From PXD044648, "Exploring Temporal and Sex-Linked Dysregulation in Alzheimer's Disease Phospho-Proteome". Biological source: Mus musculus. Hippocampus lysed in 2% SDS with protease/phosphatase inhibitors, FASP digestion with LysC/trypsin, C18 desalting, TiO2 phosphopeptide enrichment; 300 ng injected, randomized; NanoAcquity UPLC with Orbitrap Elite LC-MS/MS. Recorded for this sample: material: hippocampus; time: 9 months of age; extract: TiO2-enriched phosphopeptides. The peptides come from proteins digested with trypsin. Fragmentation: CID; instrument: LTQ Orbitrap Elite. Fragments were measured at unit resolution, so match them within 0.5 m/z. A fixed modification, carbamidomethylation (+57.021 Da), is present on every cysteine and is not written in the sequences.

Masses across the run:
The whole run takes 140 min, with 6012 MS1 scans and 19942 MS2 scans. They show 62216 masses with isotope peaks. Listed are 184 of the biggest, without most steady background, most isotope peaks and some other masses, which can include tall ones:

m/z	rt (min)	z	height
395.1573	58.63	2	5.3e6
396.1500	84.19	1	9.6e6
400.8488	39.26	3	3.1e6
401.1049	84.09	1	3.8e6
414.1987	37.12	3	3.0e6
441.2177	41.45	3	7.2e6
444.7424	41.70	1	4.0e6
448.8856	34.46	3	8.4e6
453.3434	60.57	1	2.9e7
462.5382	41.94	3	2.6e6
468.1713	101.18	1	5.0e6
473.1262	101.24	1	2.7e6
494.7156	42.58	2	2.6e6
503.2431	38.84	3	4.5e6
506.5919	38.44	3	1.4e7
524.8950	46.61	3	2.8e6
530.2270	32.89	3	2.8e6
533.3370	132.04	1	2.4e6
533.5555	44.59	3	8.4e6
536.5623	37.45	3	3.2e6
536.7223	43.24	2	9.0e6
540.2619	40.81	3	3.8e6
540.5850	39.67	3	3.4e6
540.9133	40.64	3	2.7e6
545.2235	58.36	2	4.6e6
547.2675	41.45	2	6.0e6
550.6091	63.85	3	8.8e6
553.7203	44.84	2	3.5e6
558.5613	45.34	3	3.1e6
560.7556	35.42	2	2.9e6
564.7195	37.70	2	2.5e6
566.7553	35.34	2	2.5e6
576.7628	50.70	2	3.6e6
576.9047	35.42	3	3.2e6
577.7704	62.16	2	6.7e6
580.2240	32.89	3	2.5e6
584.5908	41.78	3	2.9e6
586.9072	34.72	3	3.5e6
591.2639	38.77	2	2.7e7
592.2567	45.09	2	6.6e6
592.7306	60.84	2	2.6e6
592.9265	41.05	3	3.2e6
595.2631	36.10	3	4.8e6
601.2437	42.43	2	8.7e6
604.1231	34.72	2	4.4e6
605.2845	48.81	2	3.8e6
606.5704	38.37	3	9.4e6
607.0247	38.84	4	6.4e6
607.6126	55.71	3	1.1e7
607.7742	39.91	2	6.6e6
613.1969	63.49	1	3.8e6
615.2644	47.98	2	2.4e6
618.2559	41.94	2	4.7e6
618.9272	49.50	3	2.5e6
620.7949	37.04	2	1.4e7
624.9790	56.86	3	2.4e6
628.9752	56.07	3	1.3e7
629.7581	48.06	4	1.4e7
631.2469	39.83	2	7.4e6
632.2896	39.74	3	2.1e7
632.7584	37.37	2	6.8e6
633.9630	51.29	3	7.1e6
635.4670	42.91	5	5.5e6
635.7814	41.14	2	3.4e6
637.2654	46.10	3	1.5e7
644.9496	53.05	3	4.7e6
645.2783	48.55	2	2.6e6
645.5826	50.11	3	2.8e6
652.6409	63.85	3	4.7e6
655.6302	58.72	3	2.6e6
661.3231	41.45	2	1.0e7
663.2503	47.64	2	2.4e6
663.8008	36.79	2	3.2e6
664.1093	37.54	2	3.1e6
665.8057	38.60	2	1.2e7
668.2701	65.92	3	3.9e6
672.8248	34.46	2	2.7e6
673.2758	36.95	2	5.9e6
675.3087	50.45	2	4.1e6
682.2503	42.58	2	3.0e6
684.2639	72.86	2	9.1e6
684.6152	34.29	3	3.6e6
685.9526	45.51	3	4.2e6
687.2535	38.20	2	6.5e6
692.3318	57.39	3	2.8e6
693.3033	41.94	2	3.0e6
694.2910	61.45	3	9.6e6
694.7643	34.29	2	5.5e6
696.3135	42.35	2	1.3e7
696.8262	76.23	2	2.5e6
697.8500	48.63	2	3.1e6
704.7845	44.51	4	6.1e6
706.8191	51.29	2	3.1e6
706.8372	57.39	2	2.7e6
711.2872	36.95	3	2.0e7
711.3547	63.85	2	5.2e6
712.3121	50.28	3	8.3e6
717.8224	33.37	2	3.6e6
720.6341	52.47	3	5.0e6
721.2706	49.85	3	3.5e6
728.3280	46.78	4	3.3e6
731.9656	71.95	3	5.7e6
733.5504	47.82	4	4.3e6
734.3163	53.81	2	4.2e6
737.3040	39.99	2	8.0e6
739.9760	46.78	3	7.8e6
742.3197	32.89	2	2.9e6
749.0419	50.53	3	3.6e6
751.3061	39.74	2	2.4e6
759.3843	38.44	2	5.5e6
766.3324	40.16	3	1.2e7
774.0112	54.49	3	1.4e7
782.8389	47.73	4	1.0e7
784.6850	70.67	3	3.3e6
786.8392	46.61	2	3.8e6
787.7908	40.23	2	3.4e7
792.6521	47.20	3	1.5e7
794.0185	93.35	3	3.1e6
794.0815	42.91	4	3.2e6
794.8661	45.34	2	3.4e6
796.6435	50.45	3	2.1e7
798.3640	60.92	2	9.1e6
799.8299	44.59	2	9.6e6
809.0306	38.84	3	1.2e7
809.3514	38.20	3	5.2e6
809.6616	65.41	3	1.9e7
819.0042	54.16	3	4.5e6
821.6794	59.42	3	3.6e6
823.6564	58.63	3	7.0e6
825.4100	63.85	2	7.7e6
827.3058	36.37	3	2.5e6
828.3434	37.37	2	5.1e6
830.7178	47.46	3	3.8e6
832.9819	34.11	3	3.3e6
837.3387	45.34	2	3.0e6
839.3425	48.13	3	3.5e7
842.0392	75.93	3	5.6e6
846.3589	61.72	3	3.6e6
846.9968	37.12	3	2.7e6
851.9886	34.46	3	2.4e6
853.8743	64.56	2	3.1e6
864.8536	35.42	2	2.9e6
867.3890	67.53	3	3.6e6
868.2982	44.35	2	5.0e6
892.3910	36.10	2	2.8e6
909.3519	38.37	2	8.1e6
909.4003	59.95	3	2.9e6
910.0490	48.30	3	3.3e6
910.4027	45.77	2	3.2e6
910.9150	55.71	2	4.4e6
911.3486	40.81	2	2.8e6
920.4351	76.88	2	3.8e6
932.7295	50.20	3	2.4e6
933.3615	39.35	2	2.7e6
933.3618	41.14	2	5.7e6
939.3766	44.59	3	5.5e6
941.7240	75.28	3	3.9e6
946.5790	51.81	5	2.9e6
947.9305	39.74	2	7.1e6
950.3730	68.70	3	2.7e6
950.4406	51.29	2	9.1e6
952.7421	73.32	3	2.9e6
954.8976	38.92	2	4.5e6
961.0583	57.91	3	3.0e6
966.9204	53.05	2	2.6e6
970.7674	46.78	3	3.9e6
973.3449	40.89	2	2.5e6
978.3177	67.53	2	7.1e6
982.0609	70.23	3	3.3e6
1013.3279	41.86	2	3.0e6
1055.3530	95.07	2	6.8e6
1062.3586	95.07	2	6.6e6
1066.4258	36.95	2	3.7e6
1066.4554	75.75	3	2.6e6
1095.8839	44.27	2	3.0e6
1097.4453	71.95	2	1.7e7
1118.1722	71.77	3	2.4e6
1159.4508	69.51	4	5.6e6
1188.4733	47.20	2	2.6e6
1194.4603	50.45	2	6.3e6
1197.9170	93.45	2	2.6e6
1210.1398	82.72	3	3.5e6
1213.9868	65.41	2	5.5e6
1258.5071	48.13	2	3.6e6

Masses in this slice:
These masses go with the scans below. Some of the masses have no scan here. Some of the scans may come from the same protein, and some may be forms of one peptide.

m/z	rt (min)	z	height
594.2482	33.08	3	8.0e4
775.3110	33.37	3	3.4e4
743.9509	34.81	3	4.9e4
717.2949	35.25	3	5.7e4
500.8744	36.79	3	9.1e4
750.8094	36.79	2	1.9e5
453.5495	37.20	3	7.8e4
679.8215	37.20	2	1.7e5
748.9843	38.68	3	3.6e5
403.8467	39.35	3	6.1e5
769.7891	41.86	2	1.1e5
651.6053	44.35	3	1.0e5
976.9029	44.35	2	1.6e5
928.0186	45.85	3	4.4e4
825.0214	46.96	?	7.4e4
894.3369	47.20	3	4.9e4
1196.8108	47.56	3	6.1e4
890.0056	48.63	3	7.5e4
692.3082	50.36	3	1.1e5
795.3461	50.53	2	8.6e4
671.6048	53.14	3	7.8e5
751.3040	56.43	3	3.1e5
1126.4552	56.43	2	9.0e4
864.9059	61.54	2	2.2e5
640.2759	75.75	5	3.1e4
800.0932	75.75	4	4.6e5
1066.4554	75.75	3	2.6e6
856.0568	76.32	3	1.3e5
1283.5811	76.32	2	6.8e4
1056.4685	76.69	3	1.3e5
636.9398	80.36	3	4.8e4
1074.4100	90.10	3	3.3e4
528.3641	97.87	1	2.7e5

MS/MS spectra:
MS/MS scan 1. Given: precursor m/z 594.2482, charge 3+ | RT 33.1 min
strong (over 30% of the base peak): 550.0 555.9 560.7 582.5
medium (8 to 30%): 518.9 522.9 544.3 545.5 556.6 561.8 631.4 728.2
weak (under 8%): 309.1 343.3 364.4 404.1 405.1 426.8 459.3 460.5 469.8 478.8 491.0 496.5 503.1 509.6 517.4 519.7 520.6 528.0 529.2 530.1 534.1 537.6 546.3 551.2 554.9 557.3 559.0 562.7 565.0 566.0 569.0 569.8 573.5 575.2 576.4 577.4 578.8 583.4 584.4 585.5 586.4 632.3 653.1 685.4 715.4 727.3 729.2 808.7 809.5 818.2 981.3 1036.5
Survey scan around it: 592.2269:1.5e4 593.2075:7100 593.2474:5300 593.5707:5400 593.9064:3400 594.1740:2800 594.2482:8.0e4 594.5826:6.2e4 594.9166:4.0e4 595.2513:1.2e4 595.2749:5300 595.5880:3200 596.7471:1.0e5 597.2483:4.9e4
Peptide candidates: {"QS(ph)HSPQPSS(ph)PEPSKK": 0.60, "QSHS(ph)PQPSS(ph)PEPSKK": 0.30}
From: Junctophilin-1 (Jph1, Q9ET80)
Assigned peaks (best match):
343.3: y6²⁺
426.8: y7²⁺
459.3: y4
460.5: y4 iso1
503.1: b4-NH3
518.9: y9²⁺
534.1: y10-H3PO4²⁺
582.5: y11-H3PO4²⁺ or y10²⁺
631.4: y11²⁺
727.3: b6-H2O
728.2: b6-NH3
729.2: b6-NH3 iso1

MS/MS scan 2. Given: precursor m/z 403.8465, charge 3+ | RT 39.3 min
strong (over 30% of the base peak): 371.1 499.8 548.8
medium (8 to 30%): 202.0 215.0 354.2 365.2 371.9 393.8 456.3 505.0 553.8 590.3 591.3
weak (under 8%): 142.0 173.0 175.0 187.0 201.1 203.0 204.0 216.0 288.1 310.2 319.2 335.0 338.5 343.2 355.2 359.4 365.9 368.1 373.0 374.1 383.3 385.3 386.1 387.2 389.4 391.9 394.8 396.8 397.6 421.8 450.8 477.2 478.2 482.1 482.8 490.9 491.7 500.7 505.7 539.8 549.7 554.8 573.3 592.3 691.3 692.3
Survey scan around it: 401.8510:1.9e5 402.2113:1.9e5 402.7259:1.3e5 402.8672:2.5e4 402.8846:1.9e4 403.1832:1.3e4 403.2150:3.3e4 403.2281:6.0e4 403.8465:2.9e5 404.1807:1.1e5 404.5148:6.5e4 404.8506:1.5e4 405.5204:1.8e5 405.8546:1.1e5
Peptide candidates: {"LSS(ph)LRAS(ph)TSK": 0.65, "LSS(ph)LRASTS(ph)K": 0.20, "LSS(ph)LRAST(ph)SK": 0.10}
From: Small ribosomal subunit protein eS6 (Rps6, P62754)
Assigned peaks (best match):
201.1: b2
319.2: b5²⁺
365.2: y6²⁺
368.1: b3
371.1: p-H3PO4³⁺
383.3: b4-H3PO4
421.8: y7²⁺
456.3: y8-H3PO4²⁺
499.8: y9-H3PO4²⁺
505.0: y8²⁺
548.8: y9²⁺
691.3: b6-NH3
692.3: b6-NH3 iso1

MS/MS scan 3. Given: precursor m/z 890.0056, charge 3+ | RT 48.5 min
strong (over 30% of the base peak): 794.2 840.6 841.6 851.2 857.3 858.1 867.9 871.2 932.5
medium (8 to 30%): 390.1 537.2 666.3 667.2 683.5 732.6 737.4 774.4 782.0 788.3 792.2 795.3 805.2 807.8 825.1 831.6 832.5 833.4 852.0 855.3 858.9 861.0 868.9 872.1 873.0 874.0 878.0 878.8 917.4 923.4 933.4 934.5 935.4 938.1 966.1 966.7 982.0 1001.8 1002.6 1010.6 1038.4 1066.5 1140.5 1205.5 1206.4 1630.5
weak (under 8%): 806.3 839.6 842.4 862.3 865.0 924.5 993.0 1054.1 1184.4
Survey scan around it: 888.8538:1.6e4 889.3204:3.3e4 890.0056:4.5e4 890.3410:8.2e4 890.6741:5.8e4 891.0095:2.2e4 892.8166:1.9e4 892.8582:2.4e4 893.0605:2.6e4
Peptide candidates: {"LSSNCSGVEGDVT(ph)DEDEGAEM(ox)SQR": 0.99}
From: Inactive phospholipase C-like protein 2 (Plcl2, Q8K394)
Assigned peaks:
390.1: y3
537.2: y4
666.3: y5
667.2: y5 iso1
683.5: y12-H3PO4²⁺
732.6: y12²⁺ or y13-H3PO4²⁺
737.4: y6
782.0: y13²⁺
788.3: b8-NH3
794.2: y7
795.3: y7 iso1
805.2: b8
806.3: b8 iso1
839.6: y14²⁺
857.3: p-H3PO4³⁺
867.9: y15²⁺
917.4: b18-H3PO4²⁺ or b9-NH3
923.4: y8 or y16-H2O²⁺
932.5: y16²⁺
938.1: b17²⁺
966.7: b18²⁺
982.0: y17²⁺
993.0: b19-H2O²⁺
1010.6: y18²⁺
1038.4: y9
1054.1: y19²⁺
1066.5: b20²⁺
1205.5: b12
1206.4: b12 iso1
1630.5: b15

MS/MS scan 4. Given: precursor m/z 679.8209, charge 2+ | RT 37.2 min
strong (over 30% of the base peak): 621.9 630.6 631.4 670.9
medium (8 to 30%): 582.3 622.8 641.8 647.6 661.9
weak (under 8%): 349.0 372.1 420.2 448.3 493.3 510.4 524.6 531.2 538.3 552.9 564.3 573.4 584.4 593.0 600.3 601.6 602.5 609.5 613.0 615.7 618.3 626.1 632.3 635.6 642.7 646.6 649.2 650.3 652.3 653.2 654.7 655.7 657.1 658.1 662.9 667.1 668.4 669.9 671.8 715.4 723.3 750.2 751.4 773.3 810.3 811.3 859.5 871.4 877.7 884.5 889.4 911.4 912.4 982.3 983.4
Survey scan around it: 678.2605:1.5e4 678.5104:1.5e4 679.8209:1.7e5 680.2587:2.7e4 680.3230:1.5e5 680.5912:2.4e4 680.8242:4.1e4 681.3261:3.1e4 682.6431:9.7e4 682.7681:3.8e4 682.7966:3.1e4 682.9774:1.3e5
Peptide candidates: {"VGGYATSPSS(ph)PKK": 0.80, "VGGYATSPS(ph)SPKK": 0.15}
From: Isoform 3 of Echinoderm microtubule-associated protein-like 2 (Eml2, Q7TNG5-3)
Assigned peaks (best match):
372.1: y3
420.2: a5
531.2: b6-H2O
618.3: b7-H2O
626.1: y5
670.9: p-H2O²⁺
723.3: y6
810.3: y7
811.3: y7 iso1
884.5: y9-H3PO4
889.4: b10-H3PO4
911.4: y8
912.4: y8 iso1
982.3: y9
983.4: y9 iso1

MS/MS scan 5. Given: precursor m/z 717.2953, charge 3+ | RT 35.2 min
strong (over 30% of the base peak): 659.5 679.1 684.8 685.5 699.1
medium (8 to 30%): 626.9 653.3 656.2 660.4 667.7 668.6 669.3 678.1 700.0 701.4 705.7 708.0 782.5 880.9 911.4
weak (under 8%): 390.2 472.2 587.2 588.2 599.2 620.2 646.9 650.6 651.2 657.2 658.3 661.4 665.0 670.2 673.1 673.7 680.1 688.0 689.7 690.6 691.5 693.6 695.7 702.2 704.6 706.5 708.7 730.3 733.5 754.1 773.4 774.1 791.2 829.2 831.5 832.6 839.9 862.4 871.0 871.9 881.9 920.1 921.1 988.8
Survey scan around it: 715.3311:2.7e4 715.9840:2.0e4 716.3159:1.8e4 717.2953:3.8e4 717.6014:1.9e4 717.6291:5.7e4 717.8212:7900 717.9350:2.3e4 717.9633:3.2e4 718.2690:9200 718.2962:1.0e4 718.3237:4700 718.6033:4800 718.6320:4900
Peptide candidates: {"SSHCDS(ph)PPRSQTPQDTNR": 0.80, "SSHCDSPPRSQT(ph)PQDTNR": 0.20}
From: BCL2/adenovirus E1B 19 kDa protein-interacting protein 3 (Bnip3, O55003)
Assigned peaks (best match):
390.2: y3
472.2: b4
587.2: b5
588.2: b5 iso1
626.9: b17-H3PO4³⁺ or y16-H3PO4³⁺
656.2: b6-H3PO4
657.2: b6-H3PO4 iso1
659.5: y16³⁺ or b17³⁺
684.8: p-H3PO4³⁺
699.1: y12²⁺
730.3: y6
754.1: b6
782.5: y13²⁺
839.9: y14²⁺
880.9: b15²⁺

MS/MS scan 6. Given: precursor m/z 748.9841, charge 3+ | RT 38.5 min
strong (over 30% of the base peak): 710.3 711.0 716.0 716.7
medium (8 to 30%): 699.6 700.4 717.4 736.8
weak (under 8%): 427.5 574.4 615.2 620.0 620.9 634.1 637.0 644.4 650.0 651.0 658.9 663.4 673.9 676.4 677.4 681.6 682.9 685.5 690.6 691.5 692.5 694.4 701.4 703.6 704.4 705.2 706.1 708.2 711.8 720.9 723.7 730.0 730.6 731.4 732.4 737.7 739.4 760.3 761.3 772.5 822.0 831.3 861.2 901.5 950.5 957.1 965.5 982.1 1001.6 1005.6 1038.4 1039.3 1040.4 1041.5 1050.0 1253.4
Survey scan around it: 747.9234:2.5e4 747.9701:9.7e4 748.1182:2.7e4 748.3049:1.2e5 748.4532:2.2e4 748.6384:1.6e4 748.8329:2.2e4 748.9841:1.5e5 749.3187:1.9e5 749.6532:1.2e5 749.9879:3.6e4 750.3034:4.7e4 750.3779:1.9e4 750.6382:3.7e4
Peptide candidates: no confident match

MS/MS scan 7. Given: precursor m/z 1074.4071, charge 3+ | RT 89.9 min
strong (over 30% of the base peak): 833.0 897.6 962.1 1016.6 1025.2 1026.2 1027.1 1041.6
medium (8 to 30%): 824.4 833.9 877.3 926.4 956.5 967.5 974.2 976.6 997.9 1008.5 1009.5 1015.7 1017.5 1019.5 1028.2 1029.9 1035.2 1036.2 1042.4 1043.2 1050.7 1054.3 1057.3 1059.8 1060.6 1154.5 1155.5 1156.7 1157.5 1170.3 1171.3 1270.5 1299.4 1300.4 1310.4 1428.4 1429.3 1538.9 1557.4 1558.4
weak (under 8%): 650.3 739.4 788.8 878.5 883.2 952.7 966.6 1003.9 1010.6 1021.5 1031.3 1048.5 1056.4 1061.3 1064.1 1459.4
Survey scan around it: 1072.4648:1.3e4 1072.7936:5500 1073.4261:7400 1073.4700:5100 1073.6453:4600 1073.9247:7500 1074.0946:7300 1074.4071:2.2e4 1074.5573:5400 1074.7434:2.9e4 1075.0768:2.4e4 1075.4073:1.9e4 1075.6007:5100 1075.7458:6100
Peptide candidates: {"TS(ph)ESS(ph)EEFLEEEPEQGVIDFEDESGDK": 0.25, "TSES(ph)S(ph)EEFLEEEPEQGVIDFEDESGDK": 0.25, "TS(ph)ES(ph)SEEFLEEEPEQGVIDFEDESGDK": 0.25, "T(ph)SESS(ph)EEFLEEEPEQGVIDFEDESGDK": 0.05}
From: Soluble lamin-associated protein of 75 kDa (Fam169a, Q5XG69), if the peptide is right
Assigned peaks (best match):
650.3: y6
833.0: y15²⁺
883.2: b14-H2O²⁺
897.6: y16²⁺
926.4: y8
956.5: b15²⁺
962.1: y17²⁺
1025.2: b17-H2O²⁺
1026.2: y18²⁺
1057.3: b8
1154.5: y10
1155.5: y10 iso1
1156.7: y20²⁺
1170.3: b9
1171.3: b9 iso1
1299.4: b10
1300.4: b10 iso1
1310.4: y12
1428.4: b11
1429.3: b11 iso1
1459.4: b12-H3PO4
1557.4: b12
1558.4: b12 iso1

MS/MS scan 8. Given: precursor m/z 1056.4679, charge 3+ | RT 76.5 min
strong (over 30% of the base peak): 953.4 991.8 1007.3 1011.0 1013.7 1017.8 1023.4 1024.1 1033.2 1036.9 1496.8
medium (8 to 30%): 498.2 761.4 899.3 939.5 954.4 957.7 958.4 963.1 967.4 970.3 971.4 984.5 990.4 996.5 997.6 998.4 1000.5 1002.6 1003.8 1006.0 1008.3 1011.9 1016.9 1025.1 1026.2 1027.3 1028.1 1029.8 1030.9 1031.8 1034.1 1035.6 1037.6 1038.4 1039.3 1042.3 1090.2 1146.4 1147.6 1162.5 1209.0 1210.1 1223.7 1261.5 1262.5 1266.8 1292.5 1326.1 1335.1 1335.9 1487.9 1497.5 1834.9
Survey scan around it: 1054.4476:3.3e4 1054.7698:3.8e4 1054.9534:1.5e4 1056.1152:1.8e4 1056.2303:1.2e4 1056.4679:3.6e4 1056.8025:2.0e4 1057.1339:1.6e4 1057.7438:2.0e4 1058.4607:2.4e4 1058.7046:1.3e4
Peptide candidates: {"WALSTEDANASDPSAEGTAS(ph)PESDAQPLIR as its M+1 isotope": 0.90}
From: Cytospin-B (Specc1, Q5SXY1)
Assigned peaks:
498.2: y4
761.4: y14²⁺
899.3: y8
953.4: y18²⁺
970.3: b9-H2O
971.4: b9-H2O iso1
1011.0: y19²⁺
1023.4: p-H3PO4³⁺
1042.3: b10-NH3
1090.2: y21²⁺
1146.4: b11
1261.5: b12
1262.5: b12 iso1
1292.5: y11
1326.1: b26-H2O²⁺
1335.1: b26²⁺
1496.8: b29²⁺

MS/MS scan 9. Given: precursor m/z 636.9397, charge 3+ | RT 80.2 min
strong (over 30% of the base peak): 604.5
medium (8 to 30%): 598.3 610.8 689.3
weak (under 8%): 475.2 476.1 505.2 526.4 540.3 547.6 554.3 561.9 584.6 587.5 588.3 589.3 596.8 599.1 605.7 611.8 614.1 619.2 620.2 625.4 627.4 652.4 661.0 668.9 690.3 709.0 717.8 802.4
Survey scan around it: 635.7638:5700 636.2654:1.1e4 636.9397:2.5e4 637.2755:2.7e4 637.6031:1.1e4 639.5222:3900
Peptide candidates: {"M(ox)LGAAQTICY(ph)EDRER": 0.60}
From: unspecific monooxygenase (Cyp2ab1, S4R196), if the peptide is right
Assigned peaks:
554.3: y7²⁺
588.3: b6
589.3: b6 iso1
610.8: y8²⁺
689.3: b7
690.3: b7 iso1
802.4: b8

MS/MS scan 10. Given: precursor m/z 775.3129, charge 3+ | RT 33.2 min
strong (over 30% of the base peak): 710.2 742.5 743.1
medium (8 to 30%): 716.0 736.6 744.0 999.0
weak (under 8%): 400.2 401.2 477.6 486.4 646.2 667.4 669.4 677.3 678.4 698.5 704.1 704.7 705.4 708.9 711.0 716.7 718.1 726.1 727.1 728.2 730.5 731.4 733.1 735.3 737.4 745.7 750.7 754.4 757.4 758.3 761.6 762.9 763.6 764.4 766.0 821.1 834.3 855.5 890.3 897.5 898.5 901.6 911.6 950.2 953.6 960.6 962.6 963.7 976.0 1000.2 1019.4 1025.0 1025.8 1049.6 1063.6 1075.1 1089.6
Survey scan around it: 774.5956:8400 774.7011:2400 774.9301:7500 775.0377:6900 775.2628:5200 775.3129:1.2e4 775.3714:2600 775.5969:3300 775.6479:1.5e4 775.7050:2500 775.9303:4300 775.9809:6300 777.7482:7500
Peptide candidates: {"AKKPESSKDS(ph)S(ph)EDESGPEEK": 0.30, "AKKPES(ph)SKDS(ph)SEDESGPEEK": 0.10, "AKKPES(ph)SKDSS(ph)EDESGPEEK": 0.10, "AKKPESSKDSS(ph)EDES(ph)GPEEK": 0.10}
From: ADP-ribose glycohydrolase MACROD2 (Macrod2, Q3UYG8), if the peptide is right
Assigned peaks (best match):
677.3: y11²⁺
710.2: b7-H2O
711.0: b7-H2O iso1
743.1: p-H3PO4³⁺
834.3: b15-H3PO4²⁺
976.0: b18-H3PO4²⁺
999.0: y17²⁺
1025.0: b18²⁺

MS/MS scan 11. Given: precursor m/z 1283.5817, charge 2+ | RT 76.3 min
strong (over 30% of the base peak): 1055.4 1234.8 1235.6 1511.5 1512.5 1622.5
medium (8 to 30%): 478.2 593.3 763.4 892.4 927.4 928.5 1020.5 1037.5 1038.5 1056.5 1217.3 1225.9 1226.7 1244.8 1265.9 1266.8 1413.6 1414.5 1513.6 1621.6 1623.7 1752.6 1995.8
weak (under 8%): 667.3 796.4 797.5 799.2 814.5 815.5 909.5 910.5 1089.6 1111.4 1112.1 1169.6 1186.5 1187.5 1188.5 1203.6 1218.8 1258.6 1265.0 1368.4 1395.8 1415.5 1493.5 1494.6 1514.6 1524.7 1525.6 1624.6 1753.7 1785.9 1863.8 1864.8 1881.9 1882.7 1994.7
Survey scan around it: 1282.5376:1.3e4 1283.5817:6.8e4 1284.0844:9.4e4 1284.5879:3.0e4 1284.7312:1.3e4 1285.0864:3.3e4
Peptide candidates: {"TQDGVALEIQPLNS(ph)QEGLDSEDK": 0.99}
From: Plasma membrane calcium-transporting ATPase 4 (Atp2b4, Q6Q477)
Assigned peaks:
478.2: y4
593.3: y5
667.3: b7-H2O
763.4: y7
796.4: b8-H2O
814.5: b8
892.4: y8
909.5: b9-H2O
927.4: b9
928.5: b9 iso1
1020.5: y9
1037.5: b10-H2O
1055.4: b10
1056.5: b10 iso1
1089.6: y10-H3PO4
1111.4: y20²⁺
1187.5: y10
1203.6: y11-H3PO4
1234.8: p-H3PO4²⁺
1413.6: y13-H3PO4
1414.5: y12
1415.5: y12 iso1
1493.5: y13-H2O
1494.6: y13-NH3
1511.5: y13
1512.5: y13 iso1
1621.6: y14-H2O
1622.5: y14-NH3
1623.7: y14-NH3 iso1
1752.6: y15
1753.7: y15 iso1
1785.9: b16-H2O
1863.8: y16-H2O
1881.9: y16
1994.7: y17

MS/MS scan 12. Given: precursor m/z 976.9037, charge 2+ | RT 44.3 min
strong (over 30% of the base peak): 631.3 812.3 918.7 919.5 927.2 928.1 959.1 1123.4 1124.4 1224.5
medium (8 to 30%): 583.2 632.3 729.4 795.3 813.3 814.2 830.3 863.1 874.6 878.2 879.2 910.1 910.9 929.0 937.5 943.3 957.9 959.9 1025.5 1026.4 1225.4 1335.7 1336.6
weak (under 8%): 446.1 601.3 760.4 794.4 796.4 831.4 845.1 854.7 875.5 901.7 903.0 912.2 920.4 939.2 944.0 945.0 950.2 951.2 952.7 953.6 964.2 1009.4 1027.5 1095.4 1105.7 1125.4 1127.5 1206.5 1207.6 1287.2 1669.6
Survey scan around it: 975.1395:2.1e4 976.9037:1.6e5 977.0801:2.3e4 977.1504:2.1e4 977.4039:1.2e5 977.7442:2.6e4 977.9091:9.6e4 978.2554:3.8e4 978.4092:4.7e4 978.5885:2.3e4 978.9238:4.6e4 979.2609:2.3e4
Peptide candidates: {"EVENEQTPVS(ph)EPEEEK": 0.99}
From: Band 4.1-like protein 2 (Epb41l2, O70318)
Assigned peaks:
583.2: b5-H2O
601.3: b5
631.3: y5
632.3: y5 iso1
729.4: b6
760.4: y6
812.3: b7-H2O
830.3: b7
831.4: b7 iso1
863.1: y14²⁺
927.2: y7
928.1: p-H3PO4²⁺
1009.4: b9-NH3
1025.5: y9-H3PO4
1095.4: b10-H3PO4
1123.4: y9
1124.4: y9 iso1
1206.5: y10-H2O
1207.6: y10-H2O iso1
1224.5: y10
1225.4: y10 iso1

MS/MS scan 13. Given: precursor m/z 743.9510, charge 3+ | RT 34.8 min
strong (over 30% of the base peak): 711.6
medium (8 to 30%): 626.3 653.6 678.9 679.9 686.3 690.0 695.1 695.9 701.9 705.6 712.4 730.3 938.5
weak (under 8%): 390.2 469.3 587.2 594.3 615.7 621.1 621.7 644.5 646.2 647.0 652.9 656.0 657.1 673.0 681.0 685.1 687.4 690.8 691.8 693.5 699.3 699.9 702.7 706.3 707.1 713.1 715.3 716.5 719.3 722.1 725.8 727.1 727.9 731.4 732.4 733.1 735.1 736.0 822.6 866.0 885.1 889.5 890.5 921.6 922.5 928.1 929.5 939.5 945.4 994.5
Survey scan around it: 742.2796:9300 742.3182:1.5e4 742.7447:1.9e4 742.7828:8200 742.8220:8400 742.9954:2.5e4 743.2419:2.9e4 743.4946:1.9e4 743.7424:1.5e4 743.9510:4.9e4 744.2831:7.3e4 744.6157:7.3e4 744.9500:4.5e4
Peptide candidates: {"S(ph)SHCDS(ph)PPRSQTPQDTNR": 0.20, "SS(ph)HCDS(ph)PPRSQTPQDTNR": 0.15, "S(ph)SHCDSPPRS(ph)QTPQDTNR": 0.15, "SS(ph)HCDSPPRS(ph)QTPQDTNR": 0.10}
From: BCL2/adenovirus E1B 19 kDa protein-interacting protein 3 (Bnip3, O55003), if the peptide is right
Assigned peaks (best match):
390.2: y3
587.2: b10-H3PO4²⁺
686.3: b17³⁺
690.0: y12-H2O²⁺
701.9: b12-H3PO4²⁺
711.6: p-H3PO4³⁺
712.4: y6-H2O
730.3: y6
731.4: y6 iso1

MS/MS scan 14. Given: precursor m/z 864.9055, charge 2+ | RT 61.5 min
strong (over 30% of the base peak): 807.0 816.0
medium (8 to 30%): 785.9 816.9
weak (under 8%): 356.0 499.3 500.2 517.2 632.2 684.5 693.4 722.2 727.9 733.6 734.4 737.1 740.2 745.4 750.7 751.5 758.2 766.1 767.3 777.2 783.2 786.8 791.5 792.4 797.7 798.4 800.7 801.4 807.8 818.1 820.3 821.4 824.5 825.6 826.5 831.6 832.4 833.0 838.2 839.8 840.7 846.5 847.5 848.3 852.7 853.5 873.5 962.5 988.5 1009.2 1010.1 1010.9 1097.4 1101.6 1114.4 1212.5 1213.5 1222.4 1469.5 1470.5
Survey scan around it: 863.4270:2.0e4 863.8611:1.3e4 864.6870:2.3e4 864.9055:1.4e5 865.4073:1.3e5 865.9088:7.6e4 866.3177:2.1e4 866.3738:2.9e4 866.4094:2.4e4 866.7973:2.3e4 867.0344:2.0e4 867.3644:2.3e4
Peptide candidates: {"ADSDQDSKMSFKEIK": 0.80}
From: 1-phosphatidylinositol 4,5-bisphosphate phosphodiesterase delta-3 (Plcd3, Q8K2J0), if the peptide is right
Assigned peaks:
517.2: b5
632.2: b6
847.5: b8
848.3: b8 iso1
1469.5: b13
1470.5: b13 iso1

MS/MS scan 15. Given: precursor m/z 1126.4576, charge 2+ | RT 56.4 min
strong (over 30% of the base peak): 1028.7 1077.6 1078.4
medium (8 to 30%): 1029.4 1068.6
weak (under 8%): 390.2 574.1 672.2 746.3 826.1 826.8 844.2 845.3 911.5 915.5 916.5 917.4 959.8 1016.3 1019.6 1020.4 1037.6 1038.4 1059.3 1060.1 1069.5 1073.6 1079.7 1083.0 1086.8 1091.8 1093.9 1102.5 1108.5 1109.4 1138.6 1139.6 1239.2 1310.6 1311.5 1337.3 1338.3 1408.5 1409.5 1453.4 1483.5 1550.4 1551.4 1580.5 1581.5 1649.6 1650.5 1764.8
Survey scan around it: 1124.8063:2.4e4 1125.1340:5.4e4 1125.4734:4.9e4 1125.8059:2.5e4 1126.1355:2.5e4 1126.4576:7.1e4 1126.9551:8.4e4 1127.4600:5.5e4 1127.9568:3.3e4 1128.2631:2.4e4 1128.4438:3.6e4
Peptide candidates: {"FGEAVVVGRPGS(ph)GDGDS(ph)DQSR": 0.90, "FGEAVVVGRPGS(ph)GDGDSDQS(ph)R": 0.10}
From: Voltage-dependent R-type calcium channel subunit alpha-1E (Cacna1e, Q61290)
Assigned peaks (best match):
390.2: y3
574.1: y5-H3PO4
672.2: y5
746.3: y7-H3PO4
844.2: y7
845.3: y7 iso1
915.5: b9
916.5: b9 iso1
1016.3: y9
1069.5: b11
1077.6: p-H3PO4²⁺
1138.6: b12-H3PO4
1139.6: b12-H3PO4 iso1
1310.6: b14-H3PO4
1337.3: y12
1338.3: y12 iso1
1408.5: b14
1409.5: b14 iso1
1649.6: b17-H3PO4

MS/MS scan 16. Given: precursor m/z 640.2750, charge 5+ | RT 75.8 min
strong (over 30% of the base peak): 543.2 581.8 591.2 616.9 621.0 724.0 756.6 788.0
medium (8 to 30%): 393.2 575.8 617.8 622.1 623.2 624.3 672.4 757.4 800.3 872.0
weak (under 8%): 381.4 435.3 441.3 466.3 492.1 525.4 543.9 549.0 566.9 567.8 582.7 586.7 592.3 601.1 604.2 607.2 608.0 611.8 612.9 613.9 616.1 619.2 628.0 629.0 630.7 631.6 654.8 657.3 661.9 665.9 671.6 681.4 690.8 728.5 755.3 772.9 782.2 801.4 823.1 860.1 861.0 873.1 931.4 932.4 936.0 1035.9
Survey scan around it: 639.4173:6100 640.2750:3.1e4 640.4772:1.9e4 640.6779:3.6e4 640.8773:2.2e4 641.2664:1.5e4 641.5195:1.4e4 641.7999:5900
Peptide candidates: {"VDIITEEMPENALPS(ph)DEDDKDPNDPYR": 0.85}
From: AP-3 complex subunit delta-1 (Ap3d1, O54774)
Assigned peaks:
435.3: y3
441.3: b4
581.8: y14³⁺
621.0: p-H3PO4⁵⁺
724.0: y18³⁺ or y19-H3PO4³⁺
756.6: y19³⁺
800.3: b7
801.4: b7 iso1
872.0: y14²⁺
931.4: b8
932.4: b8 iso1

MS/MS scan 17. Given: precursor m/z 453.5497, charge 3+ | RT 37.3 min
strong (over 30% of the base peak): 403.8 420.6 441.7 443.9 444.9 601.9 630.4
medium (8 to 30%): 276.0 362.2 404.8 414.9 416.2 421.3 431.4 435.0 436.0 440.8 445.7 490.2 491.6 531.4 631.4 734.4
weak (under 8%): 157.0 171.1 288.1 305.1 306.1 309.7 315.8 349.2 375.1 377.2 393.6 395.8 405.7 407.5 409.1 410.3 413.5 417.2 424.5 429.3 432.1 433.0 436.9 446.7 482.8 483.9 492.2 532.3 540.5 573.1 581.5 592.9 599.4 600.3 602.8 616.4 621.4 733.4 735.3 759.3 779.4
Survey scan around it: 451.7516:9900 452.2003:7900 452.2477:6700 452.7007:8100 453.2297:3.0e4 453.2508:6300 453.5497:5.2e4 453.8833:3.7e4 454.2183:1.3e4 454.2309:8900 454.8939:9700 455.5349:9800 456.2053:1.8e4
Peptide candidates: {"VGGYATSPSS(ph)PKK": 0.80, "VGGYATSPS(ph)SPKK": 0.10}
From: Isoform 3 of Echinoderm microtubule-associated protein-like 2 (Eml2, Q7TNG5-3)
Assigned peaks (best match):
157.0: b2
362.2: y6²⁺
377.2: b4
421.3: p-H3PO4³⁺
491.6: y9²⁺
531.4: b6-H2O
532.3: b6-H2O iso1
601.9: y11²⁺
630.4: y12²⁺
733.4: b8

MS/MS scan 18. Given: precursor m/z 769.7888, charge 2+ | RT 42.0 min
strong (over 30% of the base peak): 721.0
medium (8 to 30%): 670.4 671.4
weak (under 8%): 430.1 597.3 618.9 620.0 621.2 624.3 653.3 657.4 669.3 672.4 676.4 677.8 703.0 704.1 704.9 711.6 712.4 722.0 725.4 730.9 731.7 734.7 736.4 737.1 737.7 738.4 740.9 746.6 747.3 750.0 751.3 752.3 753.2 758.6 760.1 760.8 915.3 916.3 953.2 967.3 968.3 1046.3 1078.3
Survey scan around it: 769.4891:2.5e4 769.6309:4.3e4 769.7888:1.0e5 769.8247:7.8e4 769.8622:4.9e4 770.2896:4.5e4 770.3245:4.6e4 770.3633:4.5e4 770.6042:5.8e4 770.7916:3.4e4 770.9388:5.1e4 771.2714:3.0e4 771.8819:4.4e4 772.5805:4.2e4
Peptide candidates: {"LAEM(ox)YGGGES(ph)DKDA": 0.99}
From: Cadherin-10 (Cdh10, P70408)
Assigned peaks:
618.9: b12-H3PO4²⁺
676.4: b13-H3PO4²⁺
677.8: y12²⁺
721.0: p-H3PO4²⁺
760.1: y8-H3PO4

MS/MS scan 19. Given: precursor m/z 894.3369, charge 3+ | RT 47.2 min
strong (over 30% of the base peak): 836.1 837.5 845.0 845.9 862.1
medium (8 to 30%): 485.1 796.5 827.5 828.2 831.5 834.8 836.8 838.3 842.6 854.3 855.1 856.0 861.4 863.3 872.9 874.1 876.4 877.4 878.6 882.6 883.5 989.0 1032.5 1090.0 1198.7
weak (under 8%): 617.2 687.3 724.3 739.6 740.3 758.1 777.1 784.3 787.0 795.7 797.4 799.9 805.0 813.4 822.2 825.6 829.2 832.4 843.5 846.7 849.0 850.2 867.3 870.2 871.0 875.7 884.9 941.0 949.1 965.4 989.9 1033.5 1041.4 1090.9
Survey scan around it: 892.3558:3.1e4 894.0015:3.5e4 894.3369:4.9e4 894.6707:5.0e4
Peptide candidates: {"GLNGCDSPDPDADDSVGHSPES(ph)EDK as its M+1 isotope": 0.40, "GLNGCDSPDPDADDSVGHS(ph)PESEDK as its M+1 isotope": 0.35}
From: Myocyte-specific enhancer factor 2C (Mef2c, Q8CFN5), if the peptide is right
Assigned peaks (best match):
485.1: b5-NH3
617.2: b6
777.1: y14²⁺
836.8: b17²⁺
854.3: y7-NH3
861.4: p-H3PO4³⁺
949.1: b19²⁺
1032.5: y19²⁺
1090.0: y20²⁺
1198.7: y22²⁺

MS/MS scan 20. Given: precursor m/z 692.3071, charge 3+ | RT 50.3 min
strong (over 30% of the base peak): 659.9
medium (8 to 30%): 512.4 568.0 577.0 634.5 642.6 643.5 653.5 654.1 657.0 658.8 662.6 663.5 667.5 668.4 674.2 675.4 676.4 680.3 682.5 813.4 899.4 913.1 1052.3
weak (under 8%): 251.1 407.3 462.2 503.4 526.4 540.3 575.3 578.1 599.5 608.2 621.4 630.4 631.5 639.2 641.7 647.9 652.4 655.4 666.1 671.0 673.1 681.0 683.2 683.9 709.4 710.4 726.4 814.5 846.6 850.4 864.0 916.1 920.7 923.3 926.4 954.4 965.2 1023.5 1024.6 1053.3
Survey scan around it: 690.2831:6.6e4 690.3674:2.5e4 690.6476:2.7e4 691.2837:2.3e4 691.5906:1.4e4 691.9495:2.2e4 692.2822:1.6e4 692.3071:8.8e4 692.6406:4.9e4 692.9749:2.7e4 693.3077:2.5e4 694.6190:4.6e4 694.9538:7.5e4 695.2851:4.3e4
Peptide candidates: {"HLSSTS(ph)DDEPLSSVNHAAK": 0.35, "HLS(ph)STSDDEPLSSVNHAAK": 0.30, "HLSS(ph)TSDDEPLSSVNHAAK": 0.25, "HLSST(ph)SDDEPLSSVNHAAK": 0.10}
From: Cap-specific mRNA (nucleoside-2'-O-)-methyltransferase 1 (Cmtr1, Q9DBC3)
Assigned peaks (best match):
251.1: b2
512.4: y10²⁺
540.3: y5
568.0: y11-H2O²⁺
575.3: b10²⁺
577.0: y11²⁺
621.4: y6-H2O
634.5: y12²⁺
659.9: p-H3PO4³⁺
675.4: b12²⁺
709.4: y7-NH3
813.4: y8
814.5: y8 iso1
864.0: y17-H3PO4²⁺
913.1: y17²⁺
916.1: b18-H3PO4²⁺
923.3: b8
926.4: y9
954.4: b9-H3PO4
1023.5: y10
1024.6: y10 iso1
1052.3: b9
1053.3: b9 iso1

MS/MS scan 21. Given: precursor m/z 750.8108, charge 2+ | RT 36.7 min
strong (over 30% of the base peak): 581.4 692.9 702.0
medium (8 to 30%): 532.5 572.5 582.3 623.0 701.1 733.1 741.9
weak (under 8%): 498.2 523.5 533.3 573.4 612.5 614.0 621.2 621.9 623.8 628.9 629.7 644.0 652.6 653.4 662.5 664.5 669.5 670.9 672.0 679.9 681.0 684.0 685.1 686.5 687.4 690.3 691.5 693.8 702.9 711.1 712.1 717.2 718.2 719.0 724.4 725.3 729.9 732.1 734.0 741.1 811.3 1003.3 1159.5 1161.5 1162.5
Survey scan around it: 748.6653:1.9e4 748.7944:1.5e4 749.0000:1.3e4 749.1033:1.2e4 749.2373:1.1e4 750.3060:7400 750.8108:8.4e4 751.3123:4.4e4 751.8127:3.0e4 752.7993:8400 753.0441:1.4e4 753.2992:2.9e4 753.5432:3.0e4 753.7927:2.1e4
Peptide candidates: {"GTT(ph)PPRSPESS(ph)PK": 0.70, "GTT(ph)PPRSPES(ph)SPK": 0.15}
From: Junctophilin-1 (Jph1, Q9ET80)
Assigned peaks (best match):
532.5: y10-H3PO4²⁺
572.5: y10-H2O²⁺
581.4: y10²⁺
623.0: y11-H3PO4²⁺
628.9: b12-H3PO4²⁺
702.0: p-H3PO4²⁺
724.4: y6
725.3: y6 iso1
741.9: p-H2O²⁺
1159.5: b11-H3PO4
1161.5: y10
1162.5: y10 iso1

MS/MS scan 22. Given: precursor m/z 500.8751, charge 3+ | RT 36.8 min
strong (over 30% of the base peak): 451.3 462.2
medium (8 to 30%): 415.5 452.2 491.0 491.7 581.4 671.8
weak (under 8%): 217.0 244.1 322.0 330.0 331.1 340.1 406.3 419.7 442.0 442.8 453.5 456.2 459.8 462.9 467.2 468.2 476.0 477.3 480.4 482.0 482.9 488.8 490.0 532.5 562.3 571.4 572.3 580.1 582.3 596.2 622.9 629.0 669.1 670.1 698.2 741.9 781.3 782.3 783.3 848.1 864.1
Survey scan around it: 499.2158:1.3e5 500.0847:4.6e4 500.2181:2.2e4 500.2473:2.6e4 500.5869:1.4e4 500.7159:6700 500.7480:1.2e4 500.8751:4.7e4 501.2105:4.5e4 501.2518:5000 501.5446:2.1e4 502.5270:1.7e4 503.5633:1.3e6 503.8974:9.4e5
Peptide candidates: {"GTT(ph)PPRS(ph)PESSPK": 0.35, "GTT(ph)PPRSPESS(ph)PK": 0.35, "GTT(ph)PPRSPES(ph)SPK": 0.25}
From: Junctophilin-1 (Jph1, Q9ET80)
Assigned peaks (best match):
340.1: b3
415.5: y11-H3PO4³⁺
482.0: y12³⁺
581.4: y10²⁺
622.9: y11-H3PO4²⁺
671.8: y11²⁺

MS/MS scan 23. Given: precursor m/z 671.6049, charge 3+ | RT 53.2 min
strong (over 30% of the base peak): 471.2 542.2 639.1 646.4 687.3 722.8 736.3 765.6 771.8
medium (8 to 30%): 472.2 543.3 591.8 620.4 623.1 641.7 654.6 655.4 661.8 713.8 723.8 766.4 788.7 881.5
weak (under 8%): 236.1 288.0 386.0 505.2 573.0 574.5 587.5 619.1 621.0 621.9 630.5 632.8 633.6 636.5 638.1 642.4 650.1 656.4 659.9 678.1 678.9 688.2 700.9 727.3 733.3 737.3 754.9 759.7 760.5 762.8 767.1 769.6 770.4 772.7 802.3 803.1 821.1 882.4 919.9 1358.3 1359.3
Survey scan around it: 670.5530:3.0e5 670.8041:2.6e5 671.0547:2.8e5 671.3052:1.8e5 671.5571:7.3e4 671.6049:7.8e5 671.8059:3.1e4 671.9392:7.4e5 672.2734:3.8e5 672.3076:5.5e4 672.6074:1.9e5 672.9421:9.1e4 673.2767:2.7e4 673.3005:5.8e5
Peptide candidates: {"HS(ph)SLPTES(ph)DEDIAPAQR": 0.30, "HSS(ph)LPTES(ph)DEDIAPAQR": 0.25, "HS(ph)SLPT(ph)ESDEDIAPAQR": 0.20, "HSS(ph)LPT(ph)ESDEDIAPAQR": 0.15}
From: AP-3 complex subunit delta-1 (Ap3d1, O54774)
Assigned peaks (best match):
236.1: y4²⁺
471.2: y4
472.2: y4 iso1
505.2: b4
542.2: y5
543.3: y5 iso1
630.5: b11-H3PO4²⁺
639.1: p-H3PO4³⁺
655.4: y6
656.4: y6 iso1
687.3: b12-H3PO4²⁺
722.8: b13-H3PO4²⁺
736.3: b12²⁺
754.9: y13²⁺
770.4: y7
771.8: b13²⁺
919.9: b16²⁺
1358.3: b11
1359.3: b11 iso1

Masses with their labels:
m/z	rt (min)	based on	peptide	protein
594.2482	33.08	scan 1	QS(ph)HSPQPSS(ph)PEPSKK (site uncertain)	Jph1
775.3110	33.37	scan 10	AKKPESSKDS(ph)S(ph)EDESGPEEK (only a guess)	Macrod2, if the peptide is right
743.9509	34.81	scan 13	S(ph)SHCDS(ph)PPRSQTPQDTNR (only a guess)	Bnip3, if the peptide is right
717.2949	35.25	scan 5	SSHCDS(ph)PPRSQTPQDTNR (site uncertain)	Bnip3
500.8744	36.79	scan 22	GTT(ph)PPRS(ph)PESSPK (site uncertain)	Jph1
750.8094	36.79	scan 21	GTT(ph)PPRSPESS(ph)PK (site uncertain)	Jph1
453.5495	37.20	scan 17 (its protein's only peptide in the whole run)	VGGYATSPSS(ph)PKK (site uncertain)	Eml2 (rests on one peptide)
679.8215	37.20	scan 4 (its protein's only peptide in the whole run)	VGGYATSPSS(ph)PKK (site uncertain)	Eml2 (rests on one peptide)
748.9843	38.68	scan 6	unassigned	-
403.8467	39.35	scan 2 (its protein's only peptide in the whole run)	LSS(ph)LRAS(ph)TSK (site uncertain)	Rps6 (rests on one peptide)
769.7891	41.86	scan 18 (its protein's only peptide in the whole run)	LAEM(ox)YGGGES(ph)DKDA	Cdh10 (rests on one peptide)
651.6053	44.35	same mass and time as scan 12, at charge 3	EVENEQTPVS(ph)EPEEEK	Epb41l2
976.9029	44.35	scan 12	EVENEQTPVS(ph)EPEEEK	Epb41l2
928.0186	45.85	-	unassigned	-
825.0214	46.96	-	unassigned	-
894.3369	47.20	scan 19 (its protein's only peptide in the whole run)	GLNGCDSPDPDADDSVGHSPES(ph)EDK as its M+1 isotope (only a guess)	Mef2c, if the peptide is right (rests on one peptide)
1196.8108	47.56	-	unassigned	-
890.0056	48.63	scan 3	LSSNCSGVEGDVT(ph)DEDEGAEM(ox)SQR	Plcl2
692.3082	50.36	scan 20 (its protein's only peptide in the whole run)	HLSSTS(ph)DDEPLSSVNHAAK (site uncertain)	Cmtr1 (rests on one peptide)
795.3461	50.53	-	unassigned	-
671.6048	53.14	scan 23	HS(ph)SLPTES(ph)DEDIAPAQR (site uncertain)	Ap3d1
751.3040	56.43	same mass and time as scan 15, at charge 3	FGEAVVVGRPGS(ph)GDGDS(ph)DQSR (site uncertain)	Cacna1e
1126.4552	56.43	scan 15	FGEAVVVGRPGS(ph)GDGDS(ph)DQSR (site uncertain)	Cacna1e
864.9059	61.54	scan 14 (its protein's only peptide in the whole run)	ADSDQDSKMSFKEIK (uncertain)	Plcd3, if the peptide is right (rests on one peptide)
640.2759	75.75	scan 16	VDIITEEMPENALPS(ph)DEDDKDPNDPYR	Ap3d1
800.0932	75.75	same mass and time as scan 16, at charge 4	VDIITEEMPENALPS(ph)DEDDKDPNDPYR	Ap3d1
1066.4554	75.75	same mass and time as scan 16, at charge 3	VDIITEEMPENALPS(ph)DEDDKDPNDPYR	Ap3d1
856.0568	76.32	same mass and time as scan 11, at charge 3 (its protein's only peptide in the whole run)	TQDGVALEIQPLNS(ph)QEGLDSEDK	Atp2b4 (rests on one peptide)
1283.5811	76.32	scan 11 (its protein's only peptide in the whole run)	TQDGVALEIQPLNS(ph)QEGLDSEDK	Atp2b4 (rests on one peptide)
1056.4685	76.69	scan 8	WALSTEDANASDPSAEGTAS(ph)PESDAQPLIR as its M+1 isotope	Specc1
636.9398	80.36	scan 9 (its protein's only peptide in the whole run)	M(ox)LGAAQTICY(ph)EDRER (uncertain)	Cyp2ab1, if the peptide is right (rests on one peptide)
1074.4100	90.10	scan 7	TS(ph)ESS(ph)EEFLEEEPEQGVIDFEDESGDK (only a guess)	Fam169a, if the peptide is right
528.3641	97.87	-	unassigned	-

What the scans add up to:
- Scans 1, 21 and 22: 2 peptides of Junctophilin-1 (Jph1, Q9ET80). These scans cover residues 459-486 of its 660 residues.
- Scans 16 and 23: 2 peptides of AP-3 complex subunit delta-1 (Ap3d1, O54774). These scans cover residues 753-796 of its 1199 residues.